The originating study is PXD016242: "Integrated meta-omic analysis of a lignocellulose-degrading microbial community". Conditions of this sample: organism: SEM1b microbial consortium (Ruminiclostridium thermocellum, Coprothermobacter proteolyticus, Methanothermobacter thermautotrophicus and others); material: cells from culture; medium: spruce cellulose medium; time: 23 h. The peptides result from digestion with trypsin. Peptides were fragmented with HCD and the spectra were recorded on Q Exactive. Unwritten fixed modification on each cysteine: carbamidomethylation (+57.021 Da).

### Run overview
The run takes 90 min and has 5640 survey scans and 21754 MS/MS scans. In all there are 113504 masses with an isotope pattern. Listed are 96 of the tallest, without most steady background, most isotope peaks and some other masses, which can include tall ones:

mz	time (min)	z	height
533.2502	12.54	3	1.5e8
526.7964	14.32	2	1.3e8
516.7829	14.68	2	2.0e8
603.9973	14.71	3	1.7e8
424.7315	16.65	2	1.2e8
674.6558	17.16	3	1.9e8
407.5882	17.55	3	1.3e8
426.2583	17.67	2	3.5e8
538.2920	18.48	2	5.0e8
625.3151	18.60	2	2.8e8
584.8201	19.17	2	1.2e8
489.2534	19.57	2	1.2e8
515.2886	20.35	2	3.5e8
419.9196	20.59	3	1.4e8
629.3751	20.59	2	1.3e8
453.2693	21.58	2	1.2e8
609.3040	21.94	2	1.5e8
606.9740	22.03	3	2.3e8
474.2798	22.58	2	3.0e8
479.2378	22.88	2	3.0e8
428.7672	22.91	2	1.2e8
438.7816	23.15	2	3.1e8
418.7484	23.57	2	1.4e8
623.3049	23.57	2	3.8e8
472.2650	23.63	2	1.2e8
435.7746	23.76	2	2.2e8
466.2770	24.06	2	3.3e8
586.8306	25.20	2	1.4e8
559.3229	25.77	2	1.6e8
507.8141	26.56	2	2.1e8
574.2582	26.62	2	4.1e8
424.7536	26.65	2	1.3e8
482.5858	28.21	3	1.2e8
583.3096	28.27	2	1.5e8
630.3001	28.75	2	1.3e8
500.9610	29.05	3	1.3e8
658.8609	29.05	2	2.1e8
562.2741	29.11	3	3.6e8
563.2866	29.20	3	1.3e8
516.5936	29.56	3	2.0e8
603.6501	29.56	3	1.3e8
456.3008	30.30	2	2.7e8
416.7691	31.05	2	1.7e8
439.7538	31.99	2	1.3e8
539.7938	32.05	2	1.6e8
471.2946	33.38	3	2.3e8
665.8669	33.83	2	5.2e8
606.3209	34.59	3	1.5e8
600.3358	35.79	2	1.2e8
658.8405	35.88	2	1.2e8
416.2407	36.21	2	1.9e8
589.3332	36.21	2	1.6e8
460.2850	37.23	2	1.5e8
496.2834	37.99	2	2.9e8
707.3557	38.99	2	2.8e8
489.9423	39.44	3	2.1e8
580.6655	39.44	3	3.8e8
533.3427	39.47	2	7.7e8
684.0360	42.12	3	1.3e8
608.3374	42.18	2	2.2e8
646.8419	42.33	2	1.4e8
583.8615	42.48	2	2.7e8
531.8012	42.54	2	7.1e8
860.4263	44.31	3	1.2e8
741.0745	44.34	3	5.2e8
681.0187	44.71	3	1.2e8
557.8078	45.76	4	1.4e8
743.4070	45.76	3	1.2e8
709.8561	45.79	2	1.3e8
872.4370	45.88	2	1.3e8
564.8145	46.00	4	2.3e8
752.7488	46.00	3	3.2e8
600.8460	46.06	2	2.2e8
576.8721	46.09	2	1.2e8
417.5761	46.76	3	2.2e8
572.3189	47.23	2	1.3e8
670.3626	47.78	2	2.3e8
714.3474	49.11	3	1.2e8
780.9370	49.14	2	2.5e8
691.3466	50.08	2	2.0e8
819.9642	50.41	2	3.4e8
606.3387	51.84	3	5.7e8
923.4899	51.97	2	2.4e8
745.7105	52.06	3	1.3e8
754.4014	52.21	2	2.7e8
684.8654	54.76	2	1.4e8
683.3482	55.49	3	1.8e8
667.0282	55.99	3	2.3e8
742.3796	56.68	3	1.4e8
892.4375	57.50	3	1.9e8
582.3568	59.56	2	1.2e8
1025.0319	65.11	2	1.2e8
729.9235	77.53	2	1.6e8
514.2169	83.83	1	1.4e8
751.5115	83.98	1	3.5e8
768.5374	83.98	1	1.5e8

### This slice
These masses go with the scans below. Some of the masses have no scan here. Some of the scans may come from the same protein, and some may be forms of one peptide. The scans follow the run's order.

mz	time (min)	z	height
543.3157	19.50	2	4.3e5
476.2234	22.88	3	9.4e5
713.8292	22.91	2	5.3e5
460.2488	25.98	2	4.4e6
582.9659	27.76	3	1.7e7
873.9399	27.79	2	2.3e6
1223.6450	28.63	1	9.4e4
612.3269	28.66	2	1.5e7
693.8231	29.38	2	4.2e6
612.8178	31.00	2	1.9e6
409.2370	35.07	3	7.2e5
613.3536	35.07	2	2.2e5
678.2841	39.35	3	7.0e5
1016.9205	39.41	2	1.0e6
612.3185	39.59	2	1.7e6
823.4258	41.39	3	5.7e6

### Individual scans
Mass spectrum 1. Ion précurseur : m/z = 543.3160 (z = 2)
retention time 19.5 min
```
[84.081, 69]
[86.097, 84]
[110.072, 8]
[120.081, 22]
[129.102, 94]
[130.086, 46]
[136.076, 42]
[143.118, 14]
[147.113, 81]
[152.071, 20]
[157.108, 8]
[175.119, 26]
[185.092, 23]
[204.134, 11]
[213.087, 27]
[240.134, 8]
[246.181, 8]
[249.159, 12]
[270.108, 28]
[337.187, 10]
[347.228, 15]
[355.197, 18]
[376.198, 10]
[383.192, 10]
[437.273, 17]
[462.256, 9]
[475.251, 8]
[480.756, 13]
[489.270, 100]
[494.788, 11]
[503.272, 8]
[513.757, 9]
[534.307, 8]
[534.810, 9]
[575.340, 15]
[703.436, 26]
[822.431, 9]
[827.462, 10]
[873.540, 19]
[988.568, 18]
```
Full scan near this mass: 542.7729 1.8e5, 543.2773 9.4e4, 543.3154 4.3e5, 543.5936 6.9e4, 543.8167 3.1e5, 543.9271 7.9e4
Assignment: PDGIKLDTVK
Probability: 99%
Protein: Glutamate dehydrogenase (Cthe_0374, A3DCD3, Acetivibrio thermocellus)
Interpreted peaks: immonium K-NH3 = 84.081; immonium L/I = 86.097; y_1-H2O = 129.102; y_1-NH3 = 130.086; y_1 = 147.113; a_2 = 185.092; b_2 = 213.087; y_2 = 246.181; b_3 = 270.108; y_3 = 347.228; a_4 = 355.197; b_4 = 383.192; y_8 2+ = 437.273; y_4 = 462.256; y_9 2+ = 494.788; p-H2O 2+ = 534.307; p-H2O 2+ iso1 = 534.810; y_5 = 575.340; y_6 = 703.436; b_8-H2O = 822.431; y_8 = 873.540; y_9 = 988.568

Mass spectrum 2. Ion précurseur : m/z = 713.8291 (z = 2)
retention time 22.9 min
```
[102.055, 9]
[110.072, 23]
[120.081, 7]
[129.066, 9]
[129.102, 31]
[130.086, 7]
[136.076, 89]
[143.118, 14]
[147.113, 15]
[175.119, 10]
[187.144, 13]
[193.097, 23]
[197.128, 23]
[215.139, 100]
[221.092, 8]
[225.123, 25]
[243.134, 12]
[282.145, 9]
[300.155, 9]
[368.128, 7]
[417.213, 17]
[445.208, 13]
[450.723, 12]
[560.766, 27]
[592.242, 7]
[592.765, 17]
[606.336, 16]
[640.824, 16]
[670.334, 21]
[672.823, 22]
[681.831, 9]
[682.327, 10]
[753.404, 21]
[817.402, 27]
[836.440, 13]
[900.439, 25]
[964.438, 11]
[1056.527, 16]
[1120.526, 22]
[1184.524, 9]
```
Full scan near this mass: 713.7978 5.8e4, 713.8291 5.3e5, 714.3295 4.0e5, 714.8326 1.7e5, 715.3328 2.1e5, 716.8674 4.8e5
Assignment: EIGYM[+15.9949]FGM[+15.9949]YRK
Probability: 99%
Protein: Glutamate dehydrogenase (Cthe_0374, A3DCD3, Acetivibrio thermocellus)
Interpreted peaks: a_1 = 102.055; immonium F = 120.081; y_1-H2O = 129.102; y_1-NH3 = 130.086; immonium Y = 136.076; y_1 = 147.113; int(GY-CO) = 193.097; a_2 = 215.139; int(GY) = 221.092; b_2-H2O = 225.123; b_2 = 243.134; b_3-H2O = 282.145; b_3 = 300.155; int(GYM[+15.9949]) = 368.128; b_4-H2O = 445.208; y_9-CH4SO 2+ = 560.766; b_5-H2O = 592.242; y_9 2+ = 592.765; y_5-CH4SO = 606.336; y_5 = 670.334; p-CH4SO 2+ = 681.831; p-CH4SO 2+ iso1 = 682.327; y_6-CH4SO = 753.404; y_6 = 817.402; y_7-CH4SO = 900.439; y_7 = 964.438; y_9-CH4SO = 1120.526; y_9 = 1184.524

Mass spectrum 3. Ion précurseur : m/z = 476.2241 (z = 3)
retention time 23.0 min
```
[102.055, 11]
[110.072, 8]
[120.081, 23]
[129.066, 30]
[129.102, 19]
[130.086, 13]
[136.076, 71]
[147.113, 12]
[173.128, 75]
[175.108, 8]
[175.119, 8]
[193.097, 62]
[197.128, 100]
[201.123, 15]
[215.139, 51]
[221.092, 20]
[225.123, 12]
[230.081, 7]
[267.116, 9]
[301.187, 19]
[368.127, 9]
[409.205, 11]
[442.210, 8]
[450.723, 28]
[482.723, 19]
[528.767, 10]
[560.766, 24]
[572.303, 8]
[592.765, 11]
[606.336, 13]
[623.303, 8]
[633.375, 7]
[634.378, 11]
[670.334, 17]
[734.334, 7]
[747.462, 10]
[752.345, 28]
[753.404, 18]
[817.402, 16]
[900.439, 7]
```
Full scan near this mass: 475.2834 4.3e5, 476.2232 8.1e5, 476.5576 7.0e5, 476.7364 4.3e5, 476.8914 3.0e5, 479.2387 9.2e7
Same neutral mass as scan 2, in a different charge state and at about the same time. Recurring here: that scan's y_1, y_5, y_6 and y_9 2+.
Assignment: EIGYM[+15.9949]FGM[+15.9949]YRK
Probability: 99%
Protein: Glutamate dehydrogenase (Cthe_0374, A3DCD3, Acetivibrio thermocellus)
Interpreted peaks: a_1 = 102.055; immonium F = 120.081; y_1-H2O = 129.102; y_1-NH3 = 130.086; immonium Y = 136.076; y_1 = 147.113; a_2 = 215.139; b_2-H2O = 225.123; int(GYM[+15.9949]) = 368.127; y_6 2+ = 409.205; y_7-CH4SO 2+ = 450.723; y_7 2+ = 482.723; y_9-CH4SO 2+ = 560.766; y_9 2+ = 592.765; y_5-CH4SO = 606.336; y_5 = 670.334; y_6-CH4SO = 753.404; y_6 = 817.402; y_7-CH4SO = 900.439

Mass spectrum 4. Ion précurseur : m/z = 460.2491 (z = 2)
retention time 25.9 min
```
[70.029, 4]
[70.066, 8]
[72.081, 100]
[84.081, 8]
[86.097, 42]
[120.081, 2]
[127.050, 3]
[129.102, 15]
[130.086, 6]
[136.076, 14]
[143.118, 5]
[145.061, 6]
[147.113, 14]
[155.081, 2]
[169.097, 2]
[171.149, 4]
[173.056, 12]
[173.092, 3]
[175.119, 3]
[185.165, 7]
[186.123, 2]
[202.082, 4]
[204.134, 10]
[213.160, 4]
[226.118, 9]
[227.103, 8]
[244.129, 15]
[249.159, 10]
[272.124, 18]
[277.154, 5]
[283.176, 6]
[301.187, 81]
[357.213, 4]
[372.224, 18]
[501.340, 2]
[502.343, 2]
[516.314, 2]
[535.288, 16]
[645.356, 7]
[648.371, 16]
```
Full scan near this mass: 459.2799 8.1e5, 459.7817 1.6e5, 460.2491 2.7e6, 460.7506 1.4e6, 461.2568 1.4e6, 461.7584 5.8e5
Assignment: N[+0.9840]GVLYAPGK
Probability: 98%
Protein: Glutamate dehydrogenase (Cthe_0374, A3DCD3, Acetivibrio thermocellus)
Interpreted peaks: immonium P = 70.066; immonium V = 72.081; immonium K-NH3 = 84.081; immonium L/I = 86.097; y_1-H2O = 129.102; y_1-NH3 = 130.086; immonium Y = 136.076; a_2 = 145.061; y_1 = 147.113; int(PG) = 155.081; int(AP) = 169.097; b_2 = 173.056; int(VL-CO) = 185.165; y_2-H2O = 186.123; y_2 = 204.134; int(VL) = 213.160; int(APG) = 226.118; a_3 = 244.129; int(LY-CO) = 249.159; b_3 = 272.124; int(LY) = 277.154; y_3-H2O = 283.176; y_3 = 301.187; y_4 = 372.224; y_5 = 535.288; y_6 = 648.371

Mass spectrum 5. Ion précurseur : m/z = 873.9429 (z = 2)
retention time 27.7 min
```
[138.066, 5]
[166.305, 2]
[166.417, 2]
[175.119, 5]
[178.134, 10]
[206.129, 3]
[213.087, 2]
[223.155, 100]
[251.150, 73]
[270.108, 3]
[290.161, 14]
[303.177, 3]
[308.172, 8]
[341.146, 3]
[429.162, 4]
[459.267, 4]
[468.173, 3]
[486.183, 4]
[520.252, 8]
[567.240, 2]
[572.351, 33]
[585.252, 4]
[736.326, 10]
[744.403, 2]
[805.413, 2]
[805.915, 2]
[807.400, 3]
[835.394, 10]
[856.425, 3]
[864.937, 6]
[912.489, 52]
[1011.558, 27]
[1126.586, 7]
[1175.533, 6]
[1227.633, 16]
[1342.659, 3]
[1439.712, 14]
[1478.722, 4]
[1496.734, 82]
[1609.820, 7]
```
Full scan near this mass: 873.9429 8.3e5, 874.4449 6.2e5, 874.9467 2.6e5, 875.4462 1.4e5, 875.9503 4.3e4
Assignment: HIGPDTDVPAGDIGVGAR
Probability: 99%
Protein: Glutamate dehydrogenase (Cthe_0374, A3DCD3, Acetivibrio thermocellus)
Interpreted peaks: y_1 = 175.119; int(PD) = 213.087; a_2 = 223.155; b_2 = 251.150; int(GPD) = 270.108; b_3-H2O = 290.161; y_3 = 303.177; b_3 = 308.172; int(PAGD) = 341.146; int(PDTD) = 429.162; y_5 = 459.267; b_5 = 520.252; y_6 = 572.351; b_7 = 736.326; y_8 = 744.403; y_17 2+ = 805.413; y_17 2+ iso1 = 805.915; a_8 = 807.400; b_8 = 835.394; p-H2O 2+ = 864.937; y_10 = 912.489; y_11 = 1011.558; y_12 = 1126.586; b_12 = 1175.533; y_13 = 1227.633; y_14 = 1342.659; y_15 = 1439.712; y_16-H2O = 1478.722; y_16 = 1496.734; y_17 = 1609.820

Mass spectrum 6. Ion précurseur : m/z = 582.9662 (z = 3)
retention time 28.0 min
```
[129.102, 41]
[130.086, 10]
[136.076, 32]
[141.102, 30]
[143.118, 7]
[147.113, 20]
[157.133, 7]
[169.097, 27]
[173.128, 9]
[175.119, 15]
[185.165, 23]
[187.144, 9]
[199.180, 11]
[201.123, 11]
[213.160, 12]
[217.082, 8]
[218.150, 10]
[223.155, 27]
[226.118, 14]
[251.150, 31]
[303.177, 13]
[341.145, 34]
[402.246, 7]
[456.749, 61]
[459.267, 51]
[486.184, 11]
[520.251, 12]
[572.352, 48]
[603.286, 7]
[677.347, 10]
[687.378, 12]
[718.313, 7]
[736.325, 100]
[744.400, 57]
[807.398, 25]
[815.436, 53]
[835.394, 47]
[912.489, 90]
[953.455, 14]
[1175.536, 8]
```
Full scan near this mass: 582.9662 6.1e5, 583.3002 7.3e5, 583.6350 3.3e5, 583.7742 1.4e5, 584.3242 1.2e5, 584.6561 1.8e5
The same neutral mass as scan 5, in a different charge state and at about the same time. Shared peaks include that scan's b_8, b_12, y_1, y_3, y_5, y_6, y_8 and y_10.
Assignment: HIGPDTDVPAGDIGVGAR
Probability: 99%
Protein: Glutamate dehydrogenase (Cthe_0374, A3DCD3, Acetivibrio thermocellus)
Interpreted peaks: int(PA-CO) = 141.102; int(PA) = 169.097; y_1 = 175.119; int(DT) = 217.082; a_2 = 223.155; int(PAG) = 226.118; b_2 = 251.150; y_3 = 303.177; int(PAGD) = 341.145; y_4 = 402.246; y_10 2+ = 456.749; y_5 = 459.267; b_5 = 520.251; y_6 = 572.352; b_6-H2O = 603.286; y_7 = 687.378; b_7-H2O = 718.313; b_7 = 736.325; y_8 = 744.400; a_8 = 807.398; y_9 = 815.436; b_8 = 835.394; y_10 = 912.489; b_12 = 1175.536

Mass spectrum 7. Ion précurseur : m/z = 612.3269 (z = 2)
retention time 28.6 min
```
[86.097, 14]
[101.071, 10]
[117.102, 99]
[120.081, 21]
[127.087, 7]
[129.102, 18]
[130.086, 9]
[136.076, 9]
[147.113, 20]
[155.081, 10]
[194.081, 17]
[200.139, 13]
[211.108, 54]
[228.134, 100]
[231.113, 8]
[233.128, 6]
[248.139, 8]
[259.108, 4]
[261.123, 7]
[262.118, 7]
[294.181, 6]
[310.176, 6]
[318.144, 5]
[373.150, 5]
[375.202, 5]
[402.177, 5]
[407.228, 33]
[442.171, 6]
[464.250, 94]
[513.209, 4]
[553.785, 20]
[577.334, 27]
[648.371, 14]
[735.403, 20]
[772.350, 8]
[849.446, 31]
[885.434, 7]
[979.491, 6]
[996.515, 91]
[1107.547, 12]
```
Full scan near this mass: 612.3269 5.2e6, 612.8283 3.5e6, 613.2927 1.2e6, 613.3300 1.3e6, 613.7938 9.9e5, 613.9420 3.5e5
Assignment: VQFNSAIGPYK
Probability: 99%
Protein: Glutamate dehydrogenase (Cthe_0374, A3DCD3, Acetivibrio thermocellus)
Interpreted peaks: immonium L/I = 86.097; immonium Q = 101.071; immonium F = 120.081; int(GP-CO) = 127.087; y_1-H2O = 129.102; y_1-NH3 = 130.086; immonium Y = 136.076; y_1 = 147.113; int(GP) = 155.081; a_2 = 200.139; b_2-NH3 = 211.108; b_2 = 228.134; int(PY-CO) = 233.128; int(PY) = 261.123; int(FN) = 262.118; y_2 = 310.176; int(GPY) = 318.144; b_3 = 375.202; y_3 = 407.228; y_4 = 464.250; y_10-H2O 2+ = 553.785; y_5 = 577.334; y_6 = 648.371; y_7 = 735.403; y_8 = 849.446; y_9-NH3 = 979.491; y_9 = 996.515; y_10-NH3 = 1107.547

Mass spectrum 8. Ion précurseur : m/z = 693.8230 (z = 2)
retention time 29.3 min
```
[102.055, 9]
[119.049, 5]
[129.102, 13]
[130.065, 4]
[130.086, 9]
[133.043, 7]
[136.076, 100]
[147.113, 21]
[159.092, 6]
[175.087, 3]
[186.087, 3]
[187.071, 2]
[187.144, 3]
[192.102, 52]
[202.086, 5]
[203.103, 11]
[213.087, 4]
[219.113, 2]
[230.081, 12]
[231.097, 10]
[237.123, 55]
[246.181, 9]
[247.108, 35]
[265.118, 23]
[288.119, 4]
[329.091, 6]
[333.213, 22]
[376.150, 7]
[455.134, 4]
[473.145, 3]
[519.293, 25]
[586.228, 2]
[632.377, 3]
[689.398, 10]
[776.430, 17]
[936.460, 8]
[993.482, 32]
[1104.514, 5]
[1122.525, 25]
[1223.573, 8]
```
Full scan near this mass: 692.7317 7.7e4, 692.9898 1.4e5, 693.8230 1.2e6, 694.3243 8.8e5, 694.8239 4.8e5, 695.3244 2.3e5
Assignment: YTEGCSGIWSVK
Probability: 99%
Protein: Glutamate dehydrogenase (Cthe_0374, A3DCD3, Acetivibrio thermocellus)
Interpreted peaks: immonium E = 102.055; y_1-H2O = 129.102; y_1-NH3 = 130.086; immonium C(cam) = 133.043; immonium Y = 136.076; y_1 = 147.113; immonium W = 159.092; int(EG) = 187.071; int(TE-CO) = 203.103; int(TE-H2O) = 213.087; int(TE) = 231.097; a_2 = 237.123; y_2 = 246.181; b_2-H2O = 247.108; b_2 = 265.118; int(TEG) = 288.119; y_3 = 333.213; b_3-H2O = 376.150; y_4 = 519.293; y_5 = 632.377; y_6 = 689.398; y_7 = 776.430; y_8 = 936.460; y_9 = 993.482; y_10-H2O = 1104.514; y_10 = 1122.525; y_11 = 1223.573

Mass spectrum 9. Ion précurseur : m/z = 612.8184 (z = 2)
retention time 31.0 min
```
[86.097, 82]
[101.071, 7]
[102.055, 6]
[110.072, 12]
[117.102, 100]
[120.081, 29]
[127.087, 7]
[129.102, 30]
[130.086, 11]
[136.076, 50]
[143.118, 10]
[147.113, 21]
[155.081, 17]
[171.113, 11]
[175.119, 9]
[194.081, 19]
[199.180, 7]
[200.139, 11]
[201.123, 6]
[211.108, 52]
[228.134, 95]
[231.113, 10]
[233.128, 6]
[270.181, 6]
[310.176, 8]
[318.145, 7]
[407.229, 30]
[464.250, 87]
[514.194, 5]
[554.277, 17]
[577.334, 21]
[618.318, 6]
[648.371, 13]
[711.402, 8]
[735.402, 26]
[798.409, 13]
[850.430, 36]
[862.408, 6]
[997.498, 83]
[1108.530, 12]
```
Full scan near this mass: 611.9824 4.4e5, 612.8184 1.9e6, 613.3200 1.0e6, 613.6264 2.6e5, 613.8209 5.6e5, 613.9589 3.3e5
Against scan 7, the neutral mass is about 0.98 Da heavier. The peaks in common include that scan's b_2, y_1, y_2, y_3, y_4, y_5, y_6 and y_7. Moved by the same mass: that scan's y_8 to 850.430, y_9 to 997.498.
Assignment: VQFN[+0.9840]SAIGPYK
Probability: 99%
Protein: Glutamate dehydrogenase (Cthe_0374, A3DCD3, Acetivibrio thermocellus)
Interpreted peaks: immonium L/I = 86.097; immonium Q = 101.071; immonium F = 120.081; int(GP-CO) = 127.087; y_1-H2O = 129.102; y_1-NH3 = 130.086; immonium Y = 136.076; int(IG-CO) = 143.118; y_1 = 147.113; int(GP) = 155.081; int(IG) = 171.113; a_2 = 200.139; b_2-NH3 = 211.108; b_2 = 228.134; y_2 = 310.176; int(GPY) = 318.145; y_3 = 407.229; y_4 = 464.250; y_10-H2O 2+ = 554.277; y_5 = 577.334; y_6 = 648.371; y_7 = 735.402; y_8 = 850.430; y_9 = 997.498; y_10-NH3 = 1108.530

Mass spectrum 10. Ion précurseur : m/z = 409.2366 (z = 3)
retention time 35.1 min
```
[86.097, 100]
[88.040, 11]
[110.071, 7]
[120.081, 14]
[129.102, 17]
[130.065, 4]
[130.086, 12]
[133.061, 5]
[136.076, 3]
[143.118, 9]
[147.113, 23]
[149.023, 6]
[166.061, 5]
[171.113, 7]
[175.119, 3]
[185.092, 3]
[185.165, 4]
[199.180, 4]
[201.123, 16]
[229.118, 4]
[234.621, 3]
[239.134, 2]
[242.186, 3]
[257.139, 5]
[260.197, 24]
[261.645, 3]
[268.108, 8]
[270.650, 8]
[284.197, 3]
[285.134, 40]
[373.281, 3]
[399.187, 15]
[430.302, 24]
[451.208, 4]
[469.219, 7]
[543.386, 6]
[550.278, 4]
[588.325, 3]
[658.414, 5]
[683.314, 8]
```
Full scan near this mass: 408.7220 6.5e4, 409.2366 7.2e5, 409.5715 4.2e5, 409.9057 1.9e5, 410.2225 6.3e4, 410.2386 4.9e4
Assignment: FHPSVN[+0.9840]LGIIK
Probability: 99%
Protein: Glutamate dehydrogenase (Cthe_0374, A3DCD3, Acetivibrio thermocellus)
Interpreted peaks: immonium L/I = 86.097; immonium H = 110.071; immonium F = 120.081; y_1-H2O = 129.102; y_1-NH3 = 130.086; int(LG-CO) = 143.118; y_1 = 147.113; int(LG) = 171.113; int(PS) = 185.092; int(N[+0.9840]L-CO) = 201.123; int(N[+0.9840]L) = 229.118; y_2-H2O = 242.186; a_2 = 257.139; y_2 = 260.197; int(LGI) = 284.197; b_2 = 285.134; y_3 = 373.281; int(PSVN[+0.9840]) = 399.187; y_4 = 430.302; b_4-H2O = 451.208; b_4 = 469.219; y_5 = 543.386; b_5-H2O = 550.278; y_6 = 658.414; b_6 = 683.314

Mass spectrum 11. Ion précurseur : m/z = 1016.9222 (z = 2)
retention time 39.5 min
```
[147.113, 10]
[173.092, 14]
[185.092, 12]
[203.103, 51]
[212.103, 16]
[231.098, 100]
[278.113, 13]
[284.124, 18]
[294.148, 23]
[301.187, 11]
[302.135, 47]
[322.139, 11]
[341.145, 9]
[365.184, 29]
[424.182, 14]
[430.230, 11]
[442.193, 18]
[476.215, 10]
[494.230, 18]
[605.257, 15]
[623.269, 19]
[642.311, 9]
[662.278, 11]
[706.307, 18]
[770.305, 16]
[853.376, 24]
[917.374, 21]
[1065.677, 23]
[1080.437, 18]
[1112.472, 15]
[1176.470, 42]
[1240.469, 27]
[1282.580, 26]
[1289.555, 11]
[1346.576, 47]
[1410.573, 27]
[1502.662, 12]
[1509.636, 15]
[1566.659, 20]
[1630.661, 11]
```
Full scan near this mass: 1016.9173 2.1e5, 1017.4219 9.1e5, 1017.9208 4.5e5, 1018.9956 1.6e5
Assignment: TEATGYGLCYFM[+15.9949]EEAM[+15.9949]K
Probability: 99%
Protein: Glutamate dehydrogenase (Cthe_0374, A3DCD3, Acetivibrio thermocellus)
Interpreted peaks: y_1 = 147.113; int(AT) = 173.092; a_2 = 203.103; b_2 = 231.098; int(GYG) = 278.113; b_3-H2O = 284.124; y_2 = 294.148; y_3-CH4SO = 301.187; b_3 = 302.135; int(TGY) = 322.139; y_3 = 365.184; y_4-CH4SO = 430.230; b_5-H2O = 442.193; y_4-H2O = 476.215; y_4 = 494.230; b_6-H2O = 605.257; b_6 = 623.269; b_7-H2O = 662.278; y_6-CH4SO = 706.307; y_6 = 770.305; y_7-CH4SO = 853.376; y_7 = 917.374; y_8 = 1080.437; y_9-CH4SO = 1176.470; y_9 = 1240.469; y_10-CH4SO = 1289.555; y_11-CH4SO = 1346.576; b_12 = 1410.573; y_12-CH4SO = 1509.636; y_13-CH4SO = 1566.659; y_13 = 1630.661

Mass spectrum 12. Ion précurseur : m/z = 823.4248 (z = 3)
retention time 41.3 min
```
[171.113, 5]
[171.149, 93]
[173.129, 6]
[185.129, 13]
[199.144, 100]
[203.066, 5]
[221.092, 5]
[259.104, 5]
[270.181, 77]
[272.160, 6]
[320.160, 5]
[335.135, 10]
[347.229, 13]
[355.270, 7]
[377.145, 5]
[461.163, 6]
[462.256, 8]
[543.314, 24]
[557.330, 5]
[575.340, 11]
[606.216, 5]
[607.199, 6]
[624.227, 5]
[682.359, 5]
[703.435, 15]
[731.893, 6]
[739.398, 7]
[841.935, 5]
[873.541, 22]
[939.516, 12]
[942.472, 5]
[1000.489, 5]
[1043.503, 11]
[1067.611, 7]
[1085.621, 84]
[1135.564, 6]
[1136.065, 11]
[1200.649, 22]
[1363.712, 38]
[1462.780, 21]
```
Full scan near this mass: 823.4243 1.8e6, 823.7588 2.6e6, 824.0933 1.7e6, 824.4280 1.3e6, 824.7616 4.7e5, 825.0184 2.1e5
Against scan 1, this peptide measures about 1382.64 Da heavier. Shared peaks include that scan's y_3, y_4, y_5, y_6 and y_8.
Assignment: VVALSDSNGYVYDPDGIKLDTVK
Probability: 99%
Protein: Glutamate dehydrogenase (Cthe_0374, A3DCD3, Acetivibrio thermocellus)
Interpreted peaks: int(VA) = 171.113; a_2 = 171.149; int(AL) = 185.129; b_2 = 199.144; int(SD) = 203.066; int(GY) = 221.092; int(SNG) = 259.104; b_3 = 270.181; int(ALS) = 272.160; int(GYV) = 320.160; int(NGY) = 335.135; y_3 = 347.229; int(IKL) = 355.270; y_4 = 462.256; y_10 2+ = 543.314; y_5-H2O = 557.330; y_5 = 575.340; y_12 2+ = 682.359; y_6 = 703.435; y_13 2+ = 731.893; y_15 2+ = 841.935; y_8 = 873.541; y_17 2+ = 942.472; y_19 2+ = 1043.503; y_10-H2O = 1067.611; y_10 = 1085.621; y_21 2+ = 1135.564; y_21 2+ iso1 = 1136.065; y_11 = 1200.649; y_12 = 1363.712; y_13 = 1462.780

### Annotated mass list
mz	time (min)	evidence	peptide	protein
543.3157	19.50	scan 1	PDGIKLDTVK	Glutamate dehydrogenase (A3DCD3)
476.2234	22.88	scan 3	EIGYM[+15.9949]FGM[+15.9949]YRK	Glutamate dehydrogenase (A3DCD3)
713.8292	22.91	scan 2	EIGYM[+15.9949]FGM[+15.9949]YRK	Glutamate dehydrogenase (A3DCD3)
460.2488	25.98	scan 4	N[+0.9840]GVLYAPGK	Glutamate dehydrogenase (A3DCD3)
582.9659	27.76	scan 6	HIGPDTDVPAGDIGVGAR	Glutamate dehydrogenase (A3DCD3)
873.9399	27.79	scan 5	HIGPDTDVPAGDIGVGAR	Glutamate dehydrogenase (A3DCD3)
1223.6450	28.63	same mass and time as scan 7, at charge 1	VQFNSAIGPYK	Glutamate dehydrogenase (A3DCD3)
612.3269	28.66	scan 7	VQFNSAIGPYK	Glutamate dehydrogenase (A3DCD3)
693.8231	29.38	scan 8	YTEGCSGIWSVK	Glutamate dehydrogenase (A3DCD3)
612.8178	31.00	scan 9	VQFN[+0.9840]SAIGPYK	Glutamate dehydrogenase (A3DCD3)
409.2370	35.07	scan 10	FHPSVN[+0.9840]LGIIK	Glutamate dehydrogenase (A3DCD3)
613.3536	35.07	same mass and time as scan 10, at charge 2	FHPSVN[+0.9840]LGIIK	Glutamate dehydrogenase (A3DCD3)
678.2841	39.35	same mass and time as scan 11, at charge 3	TEATGYGLCYFM[+15.9949]EEAM[+15.9949]K	Glutamate dehydrogenase (A3DCD3)
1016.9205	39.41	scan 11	TEATGYGLCYFM[+15.9949]EEAM[+15.9949]K	Glutamate dehydrogenase (A3DCD3)
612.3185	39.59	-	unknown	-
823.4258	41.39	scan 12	VVALSDSNGYVYDPDGIKLDTVK	Glutamate dehydrogenase (A3DCD3)

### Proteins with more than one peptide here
- Scans 1, 2, 3, 4, 5, 6, 7, 8, 9, 10, 11 and 12: 9 peptides of Glutamate dehydrogenase (Cthe_0374, A3DCD3, Acetivibrio thermocellus). These scans cover residues 79-89, 94-104, 154-182, 205-221, 256-278, 300-311 and 359-367 of its 444 residues.